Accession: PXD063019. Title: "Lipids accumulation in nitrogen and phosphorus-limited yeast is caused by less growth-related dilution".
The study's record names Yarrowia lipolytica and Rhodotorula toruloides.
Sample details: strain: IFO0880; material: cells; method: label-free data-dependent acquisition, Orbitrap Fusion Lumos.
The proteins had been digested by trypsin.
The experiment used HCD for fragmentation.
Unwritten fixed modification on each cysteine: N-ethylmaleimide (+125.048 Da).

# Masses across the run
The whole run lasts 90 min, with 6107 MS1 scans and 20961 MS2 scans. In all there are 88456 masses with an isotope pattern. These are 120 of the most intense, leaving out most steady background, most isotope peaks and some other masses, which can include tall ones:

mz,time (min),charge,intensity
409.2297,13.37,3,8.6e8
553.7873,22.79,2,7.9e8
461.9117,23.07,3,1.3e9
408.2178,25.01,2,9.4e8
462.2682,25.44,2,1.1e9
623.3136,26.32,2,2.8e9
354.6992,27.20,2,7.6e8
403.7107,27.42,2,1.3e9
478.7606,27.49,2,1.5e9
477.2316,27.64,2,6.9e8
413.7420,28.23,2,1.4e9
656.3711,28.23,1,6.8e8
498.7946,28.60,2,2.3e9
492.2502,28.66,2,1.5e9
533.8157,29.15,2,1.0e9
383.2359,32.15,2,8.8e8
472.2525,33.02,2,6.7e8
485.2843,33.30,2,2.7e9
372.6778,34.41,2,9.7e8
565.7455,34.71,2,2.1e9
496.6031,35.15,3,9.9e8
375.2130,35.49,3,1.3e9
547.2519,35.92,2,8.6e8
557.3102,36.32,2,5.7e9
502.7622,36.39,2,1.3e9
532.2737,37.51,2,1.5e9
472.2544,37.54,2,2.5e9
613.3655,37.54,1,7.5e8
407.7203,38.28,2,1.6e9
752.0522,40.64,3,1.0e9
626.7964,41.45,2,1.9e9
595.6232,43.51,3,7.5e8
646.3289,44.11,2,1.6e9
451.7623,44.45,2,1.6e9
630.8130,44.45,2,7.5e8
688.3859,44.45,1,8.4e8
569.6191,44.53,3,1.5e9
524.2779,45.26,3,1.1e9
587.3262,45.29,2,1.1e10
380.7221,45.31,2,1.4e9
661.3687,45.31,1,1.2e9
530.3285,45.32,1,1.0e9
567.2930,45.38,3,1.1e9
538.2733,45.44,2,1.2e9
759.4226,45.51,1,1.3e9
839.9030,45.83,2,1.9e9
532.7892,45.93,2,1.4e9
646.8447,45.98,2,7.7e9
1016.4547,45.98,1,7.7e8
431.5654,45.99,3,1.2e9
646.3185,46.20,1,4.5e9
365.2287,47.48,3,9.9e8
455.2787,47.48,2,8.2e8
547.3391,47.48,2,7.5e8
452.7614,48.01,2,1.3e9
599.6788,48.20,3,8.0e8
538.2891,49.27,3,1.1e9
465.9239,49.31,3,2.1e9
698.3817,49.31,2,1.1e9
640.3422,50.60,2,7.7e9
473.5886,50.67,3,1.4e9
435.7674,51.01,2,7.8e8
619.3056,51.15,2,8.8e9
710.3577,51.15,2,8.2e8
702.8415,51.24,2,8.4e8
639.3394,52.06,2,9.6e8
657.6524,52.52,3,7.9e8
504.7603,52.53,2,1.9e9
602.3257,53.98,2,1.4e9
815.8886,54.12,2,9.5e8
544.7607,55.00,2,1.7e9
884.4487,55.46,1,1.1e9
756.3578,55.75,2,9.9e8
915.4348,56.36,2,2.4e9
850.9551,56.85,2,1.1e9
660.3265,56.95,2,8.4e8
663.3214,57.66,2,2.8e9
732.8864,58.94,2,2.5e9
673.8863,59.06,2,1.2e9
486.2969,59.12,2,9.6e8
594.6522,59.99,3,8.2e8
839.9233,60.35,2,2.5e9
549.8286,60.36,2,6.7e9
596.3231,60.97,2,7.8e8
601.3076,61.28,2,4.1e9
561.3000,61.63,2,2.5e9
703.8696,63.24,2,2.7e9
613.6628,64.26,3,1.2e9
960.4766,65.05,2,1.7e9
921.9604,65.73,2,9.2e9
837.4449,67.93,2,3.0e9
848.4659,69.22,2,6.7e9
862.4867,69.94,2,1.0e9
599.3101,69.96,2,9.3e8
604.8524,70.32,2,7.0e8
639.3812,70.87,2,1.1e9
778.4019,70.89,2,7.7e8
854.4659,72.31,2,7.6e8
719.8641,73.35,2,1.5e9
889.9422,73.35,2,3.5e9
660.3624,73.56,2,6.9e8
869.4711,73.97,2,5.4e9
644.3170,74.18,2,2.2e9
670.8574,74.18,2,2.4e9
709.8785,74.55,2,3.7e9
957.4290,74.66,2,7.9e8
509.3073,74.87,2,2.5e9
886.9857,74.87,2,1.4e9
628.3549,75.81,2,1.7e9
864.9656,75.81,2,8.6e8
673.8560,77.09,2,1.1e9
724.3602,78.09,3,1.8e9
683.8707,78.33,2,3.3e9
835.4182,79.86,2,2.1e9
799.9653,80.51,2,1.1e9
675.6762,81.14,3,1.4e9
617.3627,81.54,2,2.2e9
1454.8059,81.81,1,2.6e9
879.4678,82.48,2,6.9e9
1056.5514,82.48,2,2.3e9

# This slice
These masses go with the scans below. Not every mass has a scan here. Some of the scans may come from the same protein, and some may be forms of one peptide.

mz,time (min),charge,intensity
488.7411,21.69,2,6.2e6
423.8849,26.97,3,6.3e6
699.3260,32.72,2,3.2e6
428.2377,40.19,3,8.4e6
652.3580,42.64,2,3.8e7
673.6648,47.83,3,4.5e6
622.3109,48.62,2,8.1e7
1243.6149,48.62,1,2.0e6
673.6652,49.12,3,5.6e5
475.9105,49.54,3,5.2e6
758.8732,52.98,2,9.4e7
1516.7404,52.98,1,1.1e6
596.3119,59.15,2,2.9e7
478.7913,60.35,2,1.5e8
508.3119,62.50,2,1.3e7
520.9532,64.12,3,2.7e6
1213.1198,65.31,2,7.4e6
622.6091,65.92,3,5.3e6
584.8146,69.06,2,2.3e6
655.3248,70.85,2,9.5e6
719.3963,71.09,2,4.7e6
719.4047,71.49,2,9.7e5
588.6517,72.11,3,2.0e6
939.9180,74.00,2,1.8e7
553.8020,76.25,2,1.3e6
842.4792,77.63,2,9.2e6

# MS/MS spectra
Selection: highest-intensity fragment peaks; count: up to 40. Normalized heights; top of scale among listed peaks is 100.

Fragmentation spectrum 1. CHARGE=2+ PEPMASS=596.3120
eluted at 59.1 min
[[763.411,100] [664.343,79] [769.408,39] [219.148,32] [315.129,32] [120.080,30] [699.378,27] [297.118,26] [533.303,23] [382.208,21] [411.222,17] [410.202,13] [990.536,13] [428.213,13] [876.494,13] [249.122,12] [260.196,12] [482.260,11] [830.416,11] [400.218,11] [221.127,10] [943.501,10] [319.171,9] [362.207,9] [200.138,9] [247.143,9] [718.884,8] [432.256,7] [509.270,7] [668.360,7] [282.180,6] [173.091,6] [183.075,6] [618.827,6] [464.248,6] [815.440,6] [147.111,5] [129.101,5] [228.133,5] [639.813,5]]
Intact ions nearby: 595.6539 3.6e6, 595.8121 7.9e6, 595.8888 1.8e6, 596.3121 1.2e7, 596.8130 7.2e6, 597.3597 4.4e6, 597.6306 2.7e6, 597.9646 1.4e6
Putative peptide: EANIVMTLSGR picked at isotope +1, probability 90%
Peak annotations: [(173.091, "a2"), (183.075, "b2-H2O"), (200.138, "NI-CO internal"), (228.133, "NI internal"), (297.118, "b3-H2O"), (315.129, "b3"), (319.171, "y3"), (382.208, "y7++"), (400.218, "a4"), (410.202, "b4-H2O"), (428.213, "b4"), (432.256, "y4"), (509.270, "b5-H2O"), (533.303, "y5"), (664.343, "y6"), (763.411, "y7"), (876.494, "y8"), (990.536, "y9")]

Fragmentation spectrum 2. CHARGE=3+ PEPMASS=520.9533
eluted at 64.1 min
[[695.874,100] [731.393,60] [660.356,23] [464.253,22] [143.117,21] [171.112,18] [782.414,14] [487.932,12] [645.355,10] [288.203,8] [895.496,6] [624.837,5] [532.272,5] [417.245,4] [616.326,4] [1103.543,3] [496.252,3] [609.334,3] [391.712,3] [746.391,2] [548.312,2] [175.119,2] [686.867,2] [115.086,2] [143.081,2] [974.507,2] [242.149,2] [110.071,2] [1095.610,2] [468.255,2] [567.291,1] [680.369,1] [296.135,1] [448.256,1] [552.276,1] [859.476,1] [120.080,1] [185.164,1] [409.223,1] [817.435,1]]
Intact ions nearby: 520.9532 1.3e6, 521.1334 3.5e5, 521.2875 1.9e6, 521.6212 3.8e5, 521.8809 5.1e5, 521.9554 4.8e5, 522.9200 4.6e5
Putative peptide: VAAAH[Oxidation]SILHLDELR, probability 90%
From: BY PROTMAP: gi|647394422|emb|CDR35651.1| RHTO0S01e04082g1_1 [Rhodosporidium toruloides] (FGENESH: predicted gene_10.176, A0A0K3CKK7)
Peak annotations: [(110.071, "imm(H)"), (115.086, "AA-CO internal"), (143.081, "AA internal"), (143.117, "a2"), (171.112, "b2"), (175.119, "y1"), (242.149, "b3"), (288.203, "y2"), (296.135, "AAH[Oxidation] internal"), (391.712, "y6++"), (417.245, "y3"), (448.256, "y7++"), (464.253, "y12+++"), (487.932, "y13+++"), (532.272, "y4"), (548.312, "y9++"), (616.326, "y10-NH3++"), (624.837, "y10++"), (645.355, "y5"), (660.356, "y11++"), (686.867, "y12-H2O++"), (695.874, "y12++"), (731.393, "y13++"), (782.414, "y6"), (895.496, "y7"), (1095.610, "y9")]

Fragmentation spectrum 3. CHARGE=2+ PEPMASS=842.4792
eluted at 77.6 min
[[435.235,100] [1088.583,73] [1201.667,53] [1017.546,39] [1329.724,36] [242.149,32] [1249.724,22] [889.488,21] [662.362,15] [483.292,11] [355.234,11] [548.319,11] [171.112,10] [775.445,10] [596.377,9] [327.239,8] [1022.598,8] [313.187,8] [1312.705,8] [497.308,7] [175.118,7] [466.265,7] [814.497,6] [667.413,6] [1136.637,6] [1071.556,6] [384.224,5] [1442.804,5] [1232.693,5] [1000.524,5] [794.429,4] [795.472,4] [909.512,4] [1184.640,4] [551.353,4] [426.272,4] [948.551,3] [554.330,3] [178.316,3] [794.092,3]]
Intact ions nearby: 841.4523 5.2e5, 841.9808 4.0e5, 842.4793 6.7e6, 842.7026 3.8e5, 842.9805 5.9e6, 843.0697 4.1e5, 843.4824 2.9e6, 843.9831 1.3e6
Putative peptide: VAALQLAQNLNIPYR, probability 99%
From: Amidophosphoribosyltransferase (RHTO0S_07e06106g, A0A061AZL1)
Peak annotations: [(171.112, "b2"), (175.118, "y1"), (242.149, "b3"), (313.187, "ALQ internal"), (327.239, "a4"), (355.234, "b4"), (384.224, "AALQ internal"), (426.272, "ALQL internal"), (435.235, "y3"), (466.265, "b5-NH3"), (483.292, "b5"), (548.319, "y4"), (596.377, "b6"), (662.362, "y5"), (667.413, "b7"), (775.445, "y6"), (795.472, "b8"), (889.488, "y7"), (909.512, "b9"), (1000.524, "y8-NH3"), (1017.546, "y8"), (1022.598, "b10"), (1071.556, "y9-NH3"), (1088.583, "y9"), (1136.637, "b11"), (1184.640, "y10-NH3"), (1201.667, "y10"), (1232.693, "b12-NH3"), (1249.724, "b12"), (1312.705, "y11-NH3"), (1329.724, "y11"), (1442.804, "y12")]

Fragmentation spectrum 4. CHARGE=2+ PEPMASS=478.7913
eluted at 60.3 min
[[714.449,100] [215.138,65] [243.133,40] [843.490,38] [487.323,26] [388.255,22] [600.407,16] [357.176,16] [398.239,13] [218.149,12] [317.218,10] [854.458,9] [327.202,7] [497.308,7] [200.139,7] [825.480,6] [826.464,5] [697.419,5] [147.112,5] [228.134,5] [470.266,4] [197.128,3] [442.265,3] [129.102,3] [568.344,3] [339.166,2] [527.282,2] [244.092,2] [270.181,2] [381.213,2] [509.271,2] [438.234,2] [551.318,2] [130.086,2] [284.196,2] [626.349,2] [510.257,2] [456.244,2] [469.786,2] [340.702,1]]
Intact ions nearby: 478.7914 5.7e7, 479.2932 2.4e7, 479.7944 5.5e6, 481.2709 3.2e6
Putative peptide: LEVAGGVLAK, probability 98%
From: Dibasic-processing endoprotease (XPR6, P42781, Yarrowia lipolytica)
Peak annotations: [(129.102, "y1-H2O"), (130.086, "y1-NH3"), (147.112, "y1"), (200.139, "y2-H2O"), (215.138, "a2"), (218.149, "y2"), (228.134, "VAG internal"), (243.133, "b2"), (270.181, "GVL internal"), (284.196, "VLA internal"), (327.202, "GGVL internal"), (357.176, "EVAG internal"), (469.786, "parent-H2O++"), (487.323, "y5"), (509.271, "b6-H2O"), (527.282, "b6"), (626.349, "b7"), (697.419, "y8-NH3"), (714.449, "y8"), (825.480, "y9-H2O"), (826.464, "y9-NH3"), (843.490, "y9")]

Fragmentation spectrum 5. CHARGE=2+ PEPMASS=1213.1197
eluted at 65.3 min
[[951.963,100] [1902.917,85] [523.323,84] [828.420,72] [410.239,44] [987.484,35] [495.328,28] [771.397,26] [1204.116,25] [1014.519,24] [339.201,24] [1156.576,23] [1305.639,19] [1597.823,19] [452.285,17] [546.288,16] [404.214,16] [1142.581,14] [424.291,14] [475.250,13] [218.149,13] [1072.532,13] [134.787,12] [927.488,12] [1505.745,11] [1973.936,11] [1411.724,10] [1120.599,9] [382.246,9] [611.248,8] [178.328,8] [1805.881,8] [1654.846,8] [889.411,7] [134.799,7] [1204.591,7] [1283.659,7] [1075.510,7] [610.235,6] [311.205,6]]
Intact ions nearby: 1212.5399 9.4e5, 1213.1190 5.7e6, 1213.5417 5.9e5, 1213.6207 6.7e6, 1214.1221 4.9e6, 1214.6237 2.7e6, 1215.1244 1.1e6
Putative peptide: LPAGLAPGGGESLYQSVGPGAAAGEAK, probability 99%
From: DASH complex subunit DAD1 (AAT19DRAFT_13236, A0A2T0ADZ5)
Peak annotations: [(218.149, "y2"), (311.205, "a4"), (339.201, "b4"), (404.214, "y4"), (410.239, "PAGLA internal"), (424.291, "a5"), (452.285, "b5"), (475.250, "y5"), (495.328, "a6"), (523.323, "b6"), (546.288, "y6"), (771.397, "y9"), (828.420, "y10"), (927.488, "y11"), (951.963, "y21++"), (987.484, "y22++"), (1014.519, "y12"), (1072.532, "y24++"), (1120.599, "b13"), (1142.581, "y13"), (1156.576, "y26++"), (1204.116, "parent-H2O++"), (1283.659, "b14"), (1305.639, "y14"), (1411.724, "b15"), (1505.745, "y16"), (1597.823, "b17"), (1654.846, "b18"), (1805.881, "y20"), (1902.917, "y21"), (1973.936, "y22")]

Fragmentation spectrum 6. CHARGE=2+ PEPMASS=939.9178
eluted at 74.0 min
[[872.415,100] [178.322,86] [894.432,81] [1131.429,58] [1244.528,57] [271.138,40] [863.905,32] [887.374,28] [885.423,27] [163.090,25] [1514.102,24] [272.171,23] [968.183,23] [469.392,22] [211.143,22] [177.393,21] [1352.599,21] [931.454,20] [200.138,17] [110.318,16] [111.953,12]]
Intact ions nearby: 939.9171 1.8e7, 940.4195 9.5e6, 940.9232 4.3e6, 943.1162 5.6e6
Putative peptide: AITYWLDECPSNDAR, probability 60%
From: BY PROTMAP: gi|342321222|gb|EGU13157.1| Nucleoporin [Rhodotorula glutinis ATCC 204091] (FGENESH: predicted gene_12.65, A0A0K3CK19), if the peptide is right
Peak annotations: [(887.374, "y7"), (1131.429, "y9"), (1244.528, "y10")]

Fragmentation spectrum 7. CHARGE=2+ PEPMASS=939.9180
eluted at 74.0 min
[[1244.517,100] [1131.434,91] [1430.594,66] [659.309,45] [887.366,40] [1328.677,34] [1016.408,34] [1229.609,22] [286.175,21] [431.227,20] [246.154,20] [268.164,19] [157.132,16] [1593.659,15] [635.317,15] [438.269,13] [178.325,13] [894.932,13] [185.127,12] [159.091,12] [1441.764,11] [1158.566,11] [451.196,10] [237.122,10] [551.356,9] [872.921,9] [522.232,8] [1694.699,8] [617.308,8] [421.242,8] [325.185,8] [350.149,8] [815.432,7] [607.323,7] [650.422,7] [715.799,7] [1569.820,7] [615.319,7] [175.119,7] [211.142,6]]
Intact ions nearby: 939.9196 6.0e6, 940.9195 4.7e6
Putative peptide: AITYWLDECPSNDAR, probability 99%
From: BY PROTMAP: gi|342321222|gb|EGU13157.1| Nucleoporin [Rhodotorula glutinis ATCC 204091] (FGENESH: predicted gene_12.65, A0A0K3CK19)
Peak annotations: [(157.132, "a2"), (159.091, "imm(W)"), (175.119, "y1"), (185.127, "b2"), (246.154, "y2"), (268.164, "b3-H2O"), (286.175, "b3"), (350.149, "YW internal"), (431.227, "b4-H2O"), (451.196, "TYW internal"), (607.323, "a5"), (617.308, "b5-H2O"), (635.317, "b5"), (659.309, "y6"), (715.799, "y11++"), (887.366, "y7"), (1016.408, "y8"), (1131.434, "y9"), (1244.517, "y10"), (1430.594, "y11"), (1593.659, "y12"), (1694.699, "y13")]

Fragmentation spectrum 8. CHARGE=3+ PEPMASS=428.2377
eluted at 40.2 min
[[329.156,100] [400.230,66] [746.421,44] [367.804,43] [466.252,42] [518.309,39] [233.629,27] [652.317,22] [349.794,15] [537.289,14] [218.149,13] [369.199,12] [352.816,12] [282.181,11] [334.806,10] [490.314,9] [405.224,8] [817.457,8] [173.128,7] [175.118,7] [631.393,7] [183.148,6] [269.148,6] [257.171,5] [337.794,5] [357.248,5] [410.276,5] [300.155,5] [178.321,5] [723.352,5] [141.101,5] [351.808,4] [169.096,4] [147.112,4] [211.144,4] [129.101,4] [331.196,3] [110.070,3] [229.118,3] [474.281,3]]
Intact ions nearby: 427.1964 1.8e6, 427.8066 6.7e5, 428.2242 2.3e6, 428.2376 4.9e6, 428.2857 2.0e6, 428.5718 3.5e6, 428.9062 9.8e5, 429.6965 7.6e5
Putative peptide: RFTLIDAPGHR, probability 99%
From: Elongation factor 1 alpha-like protein (FGENESH: predicted gene_6.338, A0A0K3CGA3)
Peak annotations: [(110.070, "imm(H)"), (141.101, "AP-CO internal"), (169.096, "AP internal"), (175.118, "y1"), (229.118, "ID internal"), (233.629, "y4++"), (269.148, "y5++"), (300.155, "IDA internal"), (369.199, "y3"), (400.230, "b7-H2O++"), (405.224, "b3"), (466.252, "y4"), (490.314, "a4"), (518.309, "b4"), (537.289, "y5"), (631.393, "b5"), (652.317, "y6"), (746.421, "b6"), (817.457, "b7")]

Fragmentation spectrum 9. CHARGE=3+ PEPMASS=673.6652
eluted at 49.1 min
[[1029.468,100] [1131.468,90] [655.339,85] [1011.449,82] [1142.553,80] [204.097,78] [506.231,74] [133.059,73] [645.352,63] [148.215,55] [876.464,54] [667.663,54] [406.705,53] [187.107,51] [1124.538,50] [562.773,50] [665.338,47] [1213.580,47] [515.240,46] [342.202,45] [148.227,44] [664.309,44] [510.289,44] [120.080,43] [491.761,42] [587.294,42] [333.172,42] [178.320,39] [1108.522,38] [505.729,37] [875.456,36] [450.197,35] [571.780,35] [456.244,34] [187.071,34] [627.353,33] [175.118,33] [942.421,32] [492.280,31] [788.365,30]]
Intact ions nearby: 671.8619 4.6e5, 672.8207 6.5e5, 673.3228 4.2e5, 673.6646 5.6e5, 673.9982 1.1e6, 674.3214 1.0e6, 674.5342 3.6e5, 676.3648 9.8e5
Putative peptide: LREEHFVATDEMEITAK, probability 90%
From: BY PROTMAP: gi|647394422|emb|CDR35651.1| RHTO0S01e04082g1_1 [Rhodosporidium toruloides] (FGENESH: predicted gene_10.176, A0A0K3CKK7)
Peak annotations: [(120.080, "imm(F)"), (333.172, "b5++"), (406.705, "b6++"), (456.244, "b7++"), (491.761, "b8++"), (664.309, "b11++"), (665.338, "b5"), (667.663, "parent-H2O+++"), (1108.522, "y10")]

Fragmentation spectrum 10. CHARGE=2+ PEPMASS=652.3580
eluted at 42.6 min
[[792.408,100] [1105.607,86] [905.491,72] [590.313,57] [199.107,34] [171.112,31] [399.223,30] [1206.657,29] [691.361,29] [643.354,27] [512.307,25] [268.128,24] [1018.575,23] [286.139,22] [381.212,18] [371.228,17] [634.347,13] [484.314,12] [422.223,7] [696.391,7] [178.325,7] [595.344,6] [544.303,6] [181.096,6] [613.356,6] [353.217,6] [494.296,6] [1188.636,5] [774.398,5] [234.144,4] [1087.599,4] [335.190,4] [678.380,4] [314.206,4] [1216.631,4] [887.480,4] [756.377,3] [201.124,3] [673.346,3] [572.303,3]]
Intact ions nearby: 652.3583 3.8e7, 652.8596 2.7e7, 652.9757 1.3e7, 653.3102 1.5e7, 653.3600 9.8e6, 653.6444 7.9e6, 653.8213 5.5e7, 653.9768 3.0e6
Putative peptide: none found

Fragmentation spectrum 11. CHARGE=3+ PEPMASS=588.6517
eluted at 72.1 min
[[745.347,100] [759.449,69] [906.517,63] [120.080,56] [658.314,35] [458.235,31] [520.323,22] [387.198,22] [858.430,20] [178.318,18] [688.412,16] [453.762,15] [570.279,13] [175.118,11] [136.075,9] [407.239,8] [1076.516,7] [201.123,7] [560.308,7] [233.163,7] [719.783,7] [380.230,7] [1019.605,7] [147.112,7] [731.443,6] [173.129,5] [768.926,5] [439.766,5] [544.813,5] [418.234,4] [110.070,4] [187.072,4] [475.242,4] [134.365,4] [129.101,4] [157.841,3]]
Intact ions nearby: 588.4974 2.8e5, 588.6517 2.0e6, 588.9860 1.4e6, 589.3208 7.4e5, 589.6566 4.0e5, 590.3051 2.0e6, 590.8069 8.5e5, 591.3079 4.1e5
Putative peptide: VHGIIPAAFLSAEAPDR, probability 99%
From: Uncharacterized protein (AAT19DRAFT_9753, A0A2T0A0T6)
Peak annotations: [(110.070, "imm(H)"), (120.080, "imm(F)"), (173.129, "LS-CO internal"), (175.118, "y1"), (201.123, "LS internal"), (380.230, "b8++"), (387.198, "y3"), (407.239, "b4"), (453.762, "b9++"), (458.235, "y4"), (520.323, "b5"), (544.813, "b11-H2O++"), (658.314, "y6"), (688.412, "b7"), (745.347, "y7"), (759.449, "b8"), (858.430, "y8"), (906.517, "b9"), (1019.605, "b10")]

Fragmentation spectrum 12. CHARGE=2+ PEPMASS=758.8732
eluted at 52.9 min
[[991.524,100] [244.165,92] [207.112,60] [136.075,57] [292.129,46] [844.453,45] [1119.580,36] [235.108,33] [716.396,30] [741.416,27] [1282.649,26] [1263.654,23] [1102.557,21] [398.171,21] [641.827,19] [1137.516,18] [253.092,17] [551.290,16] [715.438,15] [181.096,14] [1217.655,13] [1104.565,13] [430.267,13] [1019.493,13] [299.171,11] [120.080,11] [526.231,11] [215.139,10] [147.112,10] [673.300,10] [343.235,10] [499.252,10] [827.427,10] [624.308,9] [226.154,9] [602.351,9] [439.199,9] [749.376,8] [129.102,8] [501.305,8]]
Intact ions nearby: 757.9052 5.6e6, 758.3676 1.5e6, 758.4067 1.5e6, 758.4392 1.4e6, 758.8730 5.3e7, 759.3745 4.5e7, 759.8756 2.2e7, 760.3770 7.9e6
Putative peptide: SFYQFQNTASVPK, probability 99%
From: BY PROTMAP: gi|647394422|emb|CDR35651.1| RHTO0S01e04082g1_1 [Rhodosporidium toruloides] (FGENESH: predicted gene_10.176, A0A0K3CKK7)
Peak annotations: [(120.080, "imm(F)"), (129.102, "y1-H2O"), (136.075, "imm(Y)"), (147.112, "y1"), (207.112, "a2"), (226.154, "y2-H2O"), (235.108, "b2"), (244.165, "y2"), (292.129, "YQ internal"), (343.235, "y3"), (398.171, "b3"), (430.267, "y4"), (439.199, "FYQ internal"), (501.305, "y5"), (526.231, "b4"), (551.290, "y10-H2O++"), (602.351, "y6"), (641.827, "y11++"), (673.300, "b5"), (716.396, "y7"), (827.427, "y8-NH3"), (844.453, "y8"), (991.524, "y9"), (1102.557, "y10-NH3"), (1119.580, "y10"), (1282.649, "y11")]

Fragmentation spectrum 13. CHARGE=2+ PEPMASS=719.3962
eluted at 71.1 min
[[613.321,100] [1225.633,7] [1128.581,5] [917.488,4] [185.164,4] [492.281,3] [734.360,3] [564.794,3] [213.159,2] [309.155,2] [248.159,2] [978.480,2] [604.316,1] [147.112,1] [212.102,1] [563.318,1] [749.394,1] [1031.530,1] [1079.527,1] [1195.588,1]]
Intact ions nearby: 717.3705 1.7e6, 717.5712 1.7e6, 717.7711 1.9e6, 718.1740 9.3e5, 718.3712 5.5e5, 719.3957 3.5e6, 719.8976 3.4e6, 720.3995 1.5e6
Putative peptide: VLPPNPAWAPFTK, probability 99%
From: BY PROTMAP: gi|342321222|gb|EGU13157.1| Nucleoporin [Rhodotorula glutinis ATCC 204091] (FGENESH: predicted gene_12.65, A0A0K3CK19)
Peak annotations: [(147.112, "y1"), (185.164, "a2"), (212.102, "PN internal"), (213.159, "b2"), (248.159, "y2"), (309.155, "PPN internal"), (492.281, "y4"), (563.318, "y5"), (564.794, "y10++"), (604.316, "y11-H2O++"), (613.321, "y11++"), (749.394, "y6"), (917.488, "y8"), (1031.530, "y9"), (1128.581, "y10"), (1225.633, "y11")]

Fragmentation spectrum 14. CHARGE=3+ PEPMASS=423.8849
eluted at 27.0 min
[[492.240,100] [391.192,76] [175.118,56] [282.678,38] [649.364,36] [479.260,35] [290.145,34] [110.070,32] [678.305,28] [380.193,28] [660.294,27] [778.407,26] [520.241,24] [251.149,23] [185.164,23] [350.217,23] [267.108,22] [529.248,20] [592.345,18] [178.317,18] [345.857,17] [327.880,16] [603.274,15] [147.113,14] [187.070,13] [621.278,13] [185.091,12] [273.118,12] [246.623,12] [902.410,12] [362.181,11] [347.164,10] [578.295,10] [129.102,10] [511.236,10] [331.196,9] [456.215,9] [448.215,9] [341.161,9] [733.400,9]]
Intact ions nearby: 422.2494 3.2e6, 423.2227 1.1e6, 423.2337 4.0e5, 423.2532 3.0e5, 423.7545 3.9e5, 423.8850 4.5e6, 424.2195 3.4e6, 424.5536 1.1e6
Putative peptide: VLHELGETTDR, probability 99%
From: Elongation factor 1 alpha-like protein (FGENESH: predicted gene_6.338, A0A0K3CGA3)
Peak annotations: [(110.070, "imm(H)"), (175.118, "y1"), (185.164, "a2"), (187.070, "GE internal"), (246.623, "y4++"), (251.149, "LH internal"), (267.108, "HE internal"), (273.118, "y2-NH3"), (290.145, "y2"), (350.217, "b3"), (362.181, "LHE-H2O internal"), (380.193, "LHE internal"), (391.192, "y3"), (479.260, "b4"), (492.240, "y4"), (520.241, "y9-H2O++"), (529.248, "y9++"), (592.345, "b5"), (603.274, "y5-H2O"), (621.278, "y5"), (649.364, "b6"), (660.294, "y6-H2O"), (678.305, "y6"), (778.407, "b7"), (902.410, "y8-H2O")]

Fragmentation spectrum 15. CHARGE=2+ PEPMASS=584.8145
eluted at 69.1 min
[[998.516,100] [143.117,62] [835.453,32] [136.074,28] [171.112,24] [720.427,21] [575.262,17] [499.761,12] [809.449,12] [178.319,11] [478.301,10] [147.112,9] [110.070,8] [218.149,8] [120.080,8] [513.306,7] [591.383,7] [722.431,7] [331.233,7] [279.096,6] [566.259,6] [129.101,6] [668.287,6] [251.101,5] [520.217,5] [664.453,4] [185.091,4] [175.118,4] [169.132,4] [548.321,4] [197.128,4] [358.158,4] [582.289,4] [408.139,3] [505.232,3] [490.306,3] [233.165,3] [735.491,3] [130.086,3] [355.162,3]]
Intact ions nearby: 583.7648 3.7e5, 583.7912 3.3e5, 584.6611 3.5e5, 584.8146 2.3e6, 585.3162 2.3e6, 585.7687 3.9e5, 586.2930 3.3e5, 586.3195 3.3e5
Putative peptide: AVYDELFIAK, probability 99%
From: BY PROTMAP: gi|342321222|gb|EGU13157.1| Nucleoporin [Rhodotorula glutinis ATCC 204091] (FGENESH: predicted gene_12.65, A0A0K3CK19)
Peak annotations: [(120.080, "imm(F)"), (129.101, "y1-H2O"), (130.086, "y1-NH3"), (136.074, "imm(Y)"), (143.117, "a2"), (147.112, "y1"), (171.112, "b2"), (218.149, "y2"), (251.101, "YD-CO internal"), (279.096, "YD internal"), (331.233, "y3"), (358.158, "DEL internal"), (408.139, "YDE internal"), (478.301, "y4"), (499.761, "y8++"), (591.383, "y5"), (720.427, "y6"), (835.453, "y7"), (998.516, "y8")]

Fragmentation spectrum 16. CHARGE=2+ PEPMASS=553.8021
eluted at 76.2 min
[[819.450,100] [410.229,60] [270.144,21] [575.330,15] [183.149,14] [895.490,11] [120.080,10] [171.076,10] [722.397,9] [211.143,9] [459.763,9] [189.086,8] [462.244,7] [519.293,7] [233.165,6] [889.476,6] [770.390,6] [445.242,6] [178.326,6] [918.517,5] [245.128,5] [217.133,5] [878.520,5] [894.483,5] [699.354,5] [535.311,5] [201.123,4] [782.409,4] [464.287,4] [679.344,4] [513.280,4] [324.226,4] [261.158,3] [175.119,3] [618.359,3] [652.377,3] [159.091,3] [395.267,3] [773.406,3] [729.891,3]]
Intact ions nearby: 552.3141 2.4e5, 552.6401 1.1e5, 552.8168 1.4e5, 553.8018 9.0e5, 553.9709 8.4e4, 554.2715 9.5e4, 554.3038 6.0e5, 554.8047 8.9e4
Putative peptide: STVPFLTWR, probability 98%
From: BY PROTMAP: gi|342319082|gb|EGU11033.1| Proteophosphoglycan ppg4 [Rhodotorula glutinis ATCC 204091] (FGENESH: predicted gene_3.171, A0A0K3C829)
Peak annotations: [(120.080, "imm(F)"), (159.091, "imm(W)"), (171.076, "b2-H2O"), (175.119, "y1"), (189.086, "b2"), (201.123, "TV internal"), (217.133, "PF-CO internal"), (233.165, "FL-CO internal"), (245.128, "PF internal"), (261.158, "FL internal"), (270.144, "b3-H2O"), (410.229, "y6++"), (445.242, "TVPF internal"), (459.763, "y7++"), (462.244, "y3"), (575.330, "y4"), (722.397, "y5"), (819.450, "y6"), (918.517, "y7")]

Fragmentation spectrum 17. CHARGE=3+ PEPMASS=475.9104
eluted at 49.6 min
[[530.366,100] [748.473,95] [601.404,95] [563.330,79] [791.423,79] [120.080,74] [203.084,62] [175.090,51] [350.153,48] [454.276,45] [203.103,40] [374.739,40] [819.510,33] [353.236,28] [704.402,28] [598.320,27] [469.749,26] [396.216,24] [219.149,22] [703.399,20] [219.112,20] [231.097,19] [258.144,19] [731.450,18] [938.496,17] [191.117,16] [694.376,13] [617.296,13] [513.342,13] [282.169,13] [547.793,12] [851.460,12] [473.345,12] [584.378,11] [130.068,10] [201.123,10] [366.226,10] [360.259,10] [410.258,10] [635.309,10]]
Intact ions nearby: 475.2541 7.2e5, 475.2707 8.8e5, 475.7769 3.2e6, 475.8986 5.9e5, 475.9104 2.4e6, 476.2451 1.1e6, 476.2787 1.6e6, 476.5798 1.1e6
Putative peptide: TETGVFPMPYRK, probability 99%
From: amidase (FGENESH: predicted gene_2.227, A0A0K3C979)
Peak annotations: [(120.080, "imm(F)"), (203.103, "a2"), (231.097, "b2"), (258.144, "TGV internal"), (282.169, "y4++"), (396.216, "y6++"), (469.749, "y7++"), (547.793, "y9++"), (563.330, "y4"), (598.320, "y10++"), (617.296, "b6-H2O"), (635.309, "b6"), (694.376, "y5"), (791.423, "y6"), (938.496, "y7")]

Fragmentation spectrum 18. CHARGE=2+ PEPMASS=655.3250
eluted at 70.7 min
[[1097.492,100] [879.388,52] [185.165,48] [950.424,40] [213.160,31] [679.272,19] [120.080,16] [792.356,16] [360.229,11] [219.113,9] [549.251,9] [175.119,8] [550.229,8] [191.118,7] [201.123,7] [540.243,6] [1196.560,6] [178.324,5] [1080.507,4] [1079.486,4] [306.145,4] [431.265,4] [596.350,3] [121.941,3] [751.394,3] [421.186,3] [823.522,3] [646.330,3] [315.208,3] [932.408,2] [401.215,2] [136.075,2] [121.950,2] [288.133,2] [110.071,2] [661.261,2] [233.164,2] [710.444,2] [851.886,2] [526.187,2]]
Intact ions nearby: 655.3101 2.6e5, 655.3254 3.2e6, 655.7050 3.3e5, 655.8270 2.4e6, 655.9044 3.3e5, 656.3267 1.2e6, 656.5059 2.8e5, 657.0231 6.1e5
Putative peptide: LVFASLEEMDR, probability 99%
From: BY PROTMAP: gi|342321222|gb|EGU13157.1| Nucleoporin [Rhodotorula glutinis ATCC 204091] (FGENESH: predicted gene_12.65, A0A0K3CK19)
Peak annotations: [(120.080, "imm(F)"), (175.119, "y1"), (185.165, "a2"), (191.118, "FA-CO internal"), (201.123, "SL internal"), (213.160, "b2"), (219.113, "FA internal"), (288.133, "FAS-H2O internal"), (306.145, "FAS internal"), (360.229, "b3"), (421.186, "y3"), (431.265, "b4"), (540.243, "y9-H2O++"), (549.251, "y9++"), (550.229, "y4"), (661.261, "y5-H2O"), (679.272, "y5"), (792.356, "y6"), (879.388, "y7"), (932.408, "y8-H2O"), (950.424, "y8"), (1079.486, "y9-H2O"), (1097.492, "y9"), (1196.560, "y10")]

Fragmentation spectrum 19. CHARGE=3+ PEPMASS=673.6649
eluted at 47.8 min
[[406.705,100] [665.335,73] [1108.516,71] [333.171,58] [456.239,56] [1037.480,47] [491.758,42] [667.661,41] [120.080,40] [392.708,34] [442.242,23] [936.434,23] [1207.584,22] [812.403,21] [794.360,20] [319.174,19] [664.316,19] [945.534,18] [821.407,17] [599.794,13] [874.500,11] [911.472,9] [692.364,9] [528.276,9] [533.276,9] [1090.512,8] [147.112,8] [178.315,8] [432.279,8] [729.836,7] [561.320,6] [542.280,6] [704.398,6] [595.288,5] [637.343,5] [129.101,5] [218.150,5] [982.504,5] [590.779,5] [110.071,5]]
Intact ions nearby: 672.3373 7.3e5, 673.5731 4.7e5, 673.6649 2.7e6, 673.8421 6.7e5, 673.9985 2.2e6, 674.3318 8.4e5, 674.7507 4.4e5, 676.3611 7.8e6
Same precursor as scan 9. Shared peaks include scan 9's b5, b5++, b6++, b7++, b8++, b11++ and y10.
Putative peptide: LREEHFVATDEMEITAK, probability 99%
From: BY PROTMAP: gi|647394422|emb|CDR35651.1| RHTO0S01e04082g1_1 [Rhodosporidium toruloides] (FGENESH: predicted gene_10.176, A0A0K3CKK7)
Peak annotations: [(110.071, "imm(H)"), (120.080, "imm(F)"), (129.101, "y1-H2O"), (147.112, "y1"), (218.150, "y2"), (333.171, "b5++"), (406.705, "b6++"), (432.279, "y4"), (456.239, "b7++"), (491.758, "b8++"), (528.276, "b4"), (533.276, "b9-H2O++"), (542.280, "b9++"), (561.320, "y5"), (595.288, "y11-H2O++"), (599.794, "b10++"), (637.343, "a5"), (664.316, "b11++"), (665.335, "b5"), (667.661, "parent-H2O+++"), (692.364, "y6"), (729.836, "b12++"), (794.360, "b13++"), (812.403, "b6"), (821.407, "y7"), (911.472, "b7"), (936.434, "y8"), (982.504, "b8"), (1037.480, "y9"), (1090.512, "y10-H2O"), (1108.516, "y10"), (1207.584, "y11")]

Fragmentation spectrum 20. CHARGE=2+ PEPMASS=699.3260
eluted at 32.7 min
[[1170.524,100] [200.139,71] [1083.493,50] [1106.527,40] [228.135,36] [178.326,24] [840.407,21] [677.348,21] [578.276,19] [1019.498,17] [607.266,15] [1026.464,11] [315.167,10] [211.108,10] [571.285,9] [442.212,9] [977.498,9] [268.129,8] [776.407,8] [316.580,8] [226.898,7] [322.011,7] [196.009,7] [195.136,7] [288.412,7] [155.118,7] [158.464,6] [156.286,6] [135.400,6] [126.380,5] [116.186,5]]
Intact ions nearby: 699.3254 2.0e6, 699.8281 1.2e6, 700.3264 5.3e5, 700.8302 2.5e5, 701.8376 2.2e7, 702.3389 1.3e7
Putative peptide: NLSGGEYVQM[Oxidation]AGR, probability 99%
From: BY PROTMAP: gi|647394422|emb|CDR35651.1| RHTO0S01e04082g1_1 [Rhodosporidium toruloides] (FGENESH: predicted gene_10.176, A0A0K3CKK7)
Peak annotations: [(200.139, "a2"), (211.108, "b2-NH3"), (228.135, "b2"), (315.167, "b3"), (578.276, "y5"), (677.348, "y6"), (776.407, "y7-CH4SO"), (840.407, "y7"), (1019.498, "y10-CH4SO"), (1026.464, "y9"), (1083.493, "y10"), (1106.527, "y11-CH4SO"), (1170.524, "y11")]

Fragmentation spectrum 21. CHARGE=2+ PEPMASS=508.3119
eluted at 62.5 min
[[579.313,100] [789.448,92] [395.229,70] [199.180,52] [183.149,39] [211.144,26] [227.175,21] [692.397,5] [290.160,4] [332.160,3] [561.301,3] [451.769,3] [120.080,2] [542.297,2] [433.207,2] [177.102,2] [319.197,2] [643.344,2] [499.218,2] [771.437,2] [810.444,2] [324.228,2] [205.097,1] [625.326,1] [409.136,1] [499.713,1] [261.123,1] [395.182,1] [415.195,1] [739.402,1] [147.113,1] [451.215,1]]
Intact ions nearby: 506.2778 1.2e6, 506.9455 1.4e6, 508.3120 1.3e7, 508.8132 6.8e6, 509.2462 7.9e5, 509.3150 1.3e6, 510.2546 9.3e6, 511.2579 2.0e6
Putative peptide: LLPIPYATK, probability 99%
From: N(6)-L-threonylcarbamoyladenine synthase (FGENESH: predicted gene_5.292, A0A0K3CI45)
Peak annotations: [(147.113, "y1"), (183.149, "LP-CO internal"), (199.180, "a2"), (211.144, "LP internal"), (227.175, "b2"), (261.123, "PY internal"), (290.160, "y5++"), (319.197, "y3"), (324.228, "b3"), (332.160, "PYA internal"), (395.229, "y7++"), (433.207, "PYAT internal"), (451.769, "y8++"), (542.297, "PIPYA internal"), (561.301, "y5-H2O"), (579.313, "y5"), (643.344, "PIPYAT internal"), (692.397, "y6"), (771.437, "y7-H2O"), (789.448, "y7")]

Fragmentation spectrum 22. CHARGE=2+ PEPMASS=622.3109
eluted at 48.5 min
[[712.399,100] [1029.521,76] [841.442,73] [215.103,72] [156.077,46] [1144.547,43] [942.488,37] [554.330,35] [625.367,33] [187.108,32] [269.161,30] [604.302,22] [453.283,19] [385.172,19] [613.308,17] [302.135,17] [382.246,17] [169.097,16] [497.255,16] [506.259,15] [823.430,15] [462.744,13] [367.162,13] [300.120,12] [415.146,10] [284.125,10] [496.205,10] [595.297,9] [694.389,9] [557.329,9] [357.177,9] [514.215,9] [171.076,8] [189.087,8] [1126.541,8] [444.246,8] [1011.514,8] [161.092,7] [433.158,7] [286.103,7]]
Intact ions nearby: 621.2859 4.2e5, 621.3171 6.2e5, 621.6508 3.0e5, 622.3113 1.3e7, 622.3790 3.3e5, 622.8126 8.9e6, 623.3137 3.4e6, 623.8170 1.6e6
Putative peptide: VDSTESATALLH, probability 99%
From: Translocation protein SEC62 (RHTO0S_13e05248g, A0A061BCL0)
Peak annotations: [(156.077, "y1"), (161.092, "ST-CO internal"), (171.076, "ST-H2O internal"), (187.108, "a2"), (189.087, "ST internal"), (215.103, "b2"), (269.161, "y2"), (284.125, "b3-H2O"), (302.135, "b3"), (382.246, "y3"), (385.172, "b4-H2O"), (433.158, "DSTE internal"), (453.283, "y4"), (462.744, "y9-H2O++"), (506.259, "y10-H2O++"), (514.215, "b5-H2O"), (554.330, "y5"), (613.308, "parent-H2O++"), (625.367, "y6"), (694.389, "y7-H2O"), (712.399, "y7"), (823.430, "y8-H2O"), (841.442, "y8"), (942.488, "y9"), (1011.514, "y10-H2O"), (1029.521, "y10"), (1126.541, "y11-H2O"), (1144.547, "y11")]

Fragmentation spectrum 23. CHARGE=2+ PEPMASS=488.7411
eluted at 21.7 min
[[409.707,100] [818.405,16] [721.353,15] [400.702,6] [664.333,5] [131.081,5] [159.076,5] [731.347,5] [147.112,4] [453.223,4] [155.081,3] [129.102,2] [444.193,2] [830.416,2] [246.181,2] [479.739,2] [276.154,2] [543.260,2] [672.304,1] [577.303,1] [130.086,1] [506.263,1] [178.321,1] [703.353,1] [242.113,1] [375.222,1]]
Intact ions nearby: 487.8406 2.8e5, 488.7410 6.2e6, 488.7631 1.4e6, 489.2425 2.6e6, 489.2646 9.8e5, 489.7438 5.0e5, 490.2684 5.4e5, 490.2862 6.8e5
Putative peptide: ASPGSAMVEK, probability 99%
From: amidase (FGENESH: predicted gene_2.227, A0A0K3C979)
Peak annotations: [(129.102, "y1-H2O"), (130.086, "y1-NH3"), (131.081, "a2"), (147.112, "y1"), (155.081, "PG internal"), (159.076, "b2"), (242.113, "SPG internal"), (276.154, "y2"), (375.222, "y3"), (400.702, "y8-H2O++"), (409.707, "y8++"), (444.193, "PGSAM internal"), (453.223, "y9++"), (479.739, "parent-H2O++"), (506.263, "y4"), (543.260, "PGSAMV internal"), (577.303, "y5"), (664.333, "y6"), (721.353, "y7"), (818.405, "y8")]

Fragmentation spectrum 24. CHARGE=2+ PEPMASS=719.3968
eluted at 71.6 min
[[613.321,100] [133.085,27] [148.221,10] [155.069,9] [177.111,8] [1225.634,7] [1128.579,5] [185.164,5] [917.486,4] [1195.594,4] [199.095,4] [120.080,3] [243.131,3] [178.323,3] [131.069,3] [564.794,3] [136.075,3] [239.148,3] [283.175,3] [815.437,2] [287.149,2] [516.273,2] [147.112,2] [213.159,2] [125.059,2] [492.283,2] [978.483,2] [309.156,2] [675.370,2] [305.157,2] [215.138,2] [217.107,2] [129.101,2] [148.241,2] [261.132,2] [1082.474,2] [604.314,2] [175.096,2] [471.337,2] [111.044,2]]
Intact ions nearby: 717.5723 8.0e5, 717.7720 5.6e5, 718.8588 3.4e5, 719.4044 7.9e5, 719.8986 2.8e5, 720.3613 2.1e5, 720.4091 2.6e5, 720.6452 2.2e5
Same precursor as scan 13. The peaks in common include scan 13's b2, y1, y4, y8, y10, y10++, y11 and y11++.
Putative peptide: VLPPNPAWAPFTK, probability 99%
From: BY PROTMAP: gi|342321222|gb|EGU13157.1| Nucleoporin [Rhodotorula glutinis ATCC 204091] (FGENESH: predicted gene_12.65, A0A0K3CK19)
Peak annotations: [(120.080, "imm(F)"), (129.101, "y1-H2O"), (147.112, "y1"), (185.164, "a2"), (213.159, "b2"), (309.156, "PPN internal"), (492.283, "y4"), (516.273, "y9++"), (564.794, "y10++"), (604.314, "y11-H2O++"), (613.321, "y11++"), (917.486, "y8"), (1128.579, "y10"), (1225.634, "y11")]

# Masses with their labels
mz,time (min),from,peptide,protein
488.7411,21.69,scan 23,ASPGSAMVEK,amidase (A0A0K3C979)
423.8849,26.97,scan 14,VLHELGETTDR,Elongation factor 1 alpha-like protein (A0A0K3CGA3)
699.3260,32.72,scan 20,NLSGGEYVQM[Oxidation]AGR,BY PROTMAP: gi|647394422|emb|CDR35651.1| RHTO0S01e04082g1_1 [Rhodosporidium toruloides] (A0A0K3CKK7)
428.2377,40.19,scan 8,RFTLIDAPGHR,Elongation factor 1 alpha-like protein (A0A0K3CGA3)
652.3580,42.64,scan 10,unlabelled,-
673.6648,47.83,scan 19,LREEHFVATDEMEITAK,BY PROTMAP: gi|647394422|emb|CDR35651.1| RHTO0S01e04082g1_1 [Rhodosporidium toruloides] (A0A0K3CKK7)
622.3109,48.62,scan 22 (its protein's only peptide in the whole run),VDSTESATALLH,Translocation protein SEC62 (A0A061BCL0) (rests on one peptide)
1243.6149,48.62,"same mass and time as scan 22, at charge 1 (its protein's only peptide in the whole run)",VDSTESATALLH,Translocation protein SEC62 (A0A061BCL0) (rests on one peptide)
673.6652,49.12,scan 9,LREEHFVATDEMEITAK,BY PROTMAP: gi|647394422|emb|CDR35651.1| RHTO0S01e04082g1_1 [Rhodosporidium toruloides] (A0A0K3CKK7)
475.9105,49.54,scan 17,TETGVFPMPYRK,amidase (A0A0K3C979)
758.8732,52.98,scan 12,SFYQFQNTASVPK,BY PROTMAP: gi|647394422|emb|CDR35651.1| RHTO0S01e04082g1_1 [Rhodosporidium toruloides] (A0A0K3CKK7)
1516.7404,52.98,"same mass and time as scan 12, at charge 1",SFYQFQNTASVPK,BY PROTMAP: gi|647394422|emb|CDR35651.1| RHTO0S01e04082g1_1 [Rhodosporidium toruloides] (A0A0K3CKK7)
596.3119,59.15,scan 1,EANIVMTLSGR picked at isotope +1,-
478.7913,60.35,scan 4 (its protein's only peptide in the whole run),LEVAGGVLAK,XPR6 (rests on one peptide)
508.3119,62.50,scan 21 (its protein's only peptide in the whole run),LLPIPYATK,N(6)-L-threonylcarbamoyladenine synthase (A0A0K3CI45) (rests on one peptide)
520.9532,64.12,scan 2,VAAAH[Oxidation]SILHLDELR,BY PROTMAP: gi|647394422|emb|CDR35651.1| RHTO0S01e04082g1_1 [Rhodosporidium toruloides] (A0A0K3CKK7)
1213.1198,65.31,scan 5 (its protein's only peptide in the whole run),LPAGLAPGGGESLYQSVGPGAAAGEAK,DASH complex subunit DAD1 (A0A2T0ADZ5) (rests on one peptide)
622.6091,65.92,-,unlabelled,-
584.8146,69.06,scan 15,AVYDELFIAK,BY PROTMAP: gi|342321222|gb|EGU13157.1| Nucleoporin [Rhodotorula glutinis ATCC 204091] (A0A0K3CK19)
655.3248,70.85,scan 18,LVFASLEEMDR,BY PROTMAP: gi|342321222|gb|EGU13157.1| Nucleoporin [Rhodotorula glutinis ATCC 204091] (A0A0K3CK19)
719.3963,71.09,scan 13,VLPPNPAWAPFTK,BY PROTMAP: gi|342321222|gb|EGU13157.1| Nucleoporin [Rhodotorula glutinis ATCC 204091] (A0A0K3CK19)
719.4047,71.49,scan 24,VLPPNPAWAPFTK,BY PROTMAP: gi|342321222|gb|EGU13157.1| Nucleoporin [Rhodotorula glutinis ATCC 204091] (A0A0K3CK19)
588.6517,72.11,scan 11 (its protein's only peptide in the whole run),VHGIIPAAFLSAEAPDR,Uncharacterized protein (A0A2T0A0T6) (rests on one peptide)
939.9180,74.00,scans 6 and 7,AITYWLDECPSNDAR,BY PROTMAP: gi|342321222|gb|EGU13157.1| Nucleoporin [Rhodotorula glutinis ATCC 204091] (A0A0K3CK19)
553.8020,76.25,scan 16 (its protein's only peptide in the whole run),STVPFLTWR,BY PROTMAP: gi|342319082|gb|EGU11033.1| Proteophosphoglycan ppg4 [Rhodotorula glutinis ATCC 204091] (A0A0K3C829) (rests on one peptide)
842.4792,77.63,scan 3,VAALQLAQNLNIPYR,Amidophosphoribosyltransferase (A0A061AZL1)

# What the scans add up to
- Scans 2, 9, 12, 19 and 20: 4 peptides of BY PROTMAP: gi|647394422|emb|CDR35651.1| RHTO0S01e04082g1_1 [Rhodosporidium toruloides] (FGENESH: predicted gene_10.176, A0A0K3CKK7). These scans cover residues 86-102, 543-555, 620-632 and 884-897 of its 1089 residues.
- Scans 7, 13, 15, 18 and 24: 4 peptides of BY PROTMAP: gi|342321222|gb|EGU13157.1| Nucleoporin [Rhodotorula glutinis ATCC 204091] (FGENESH: predicted gene_12.65, A0A0K3CK19). These scans cover residues 632-644, 1495-1509, 1522-1532 and 1831-1840 of its 1940 residues. Scan 6 may belong here too.
- Scans 8 and 14: 2 peptides of Elongation factor 1 alpha-like protein (FGENESH: predicted gene_6.338, A0A0K3CGA3). These scans cover residues 300-310 and 359-369 of its 714 residues.
- Scans 17 and 23: 2 peptides of amidase (FGENESH: predicted gene_2.227, A0A0K3C979). These scans cover residues 288-299 and 514-523 of its 588 residues.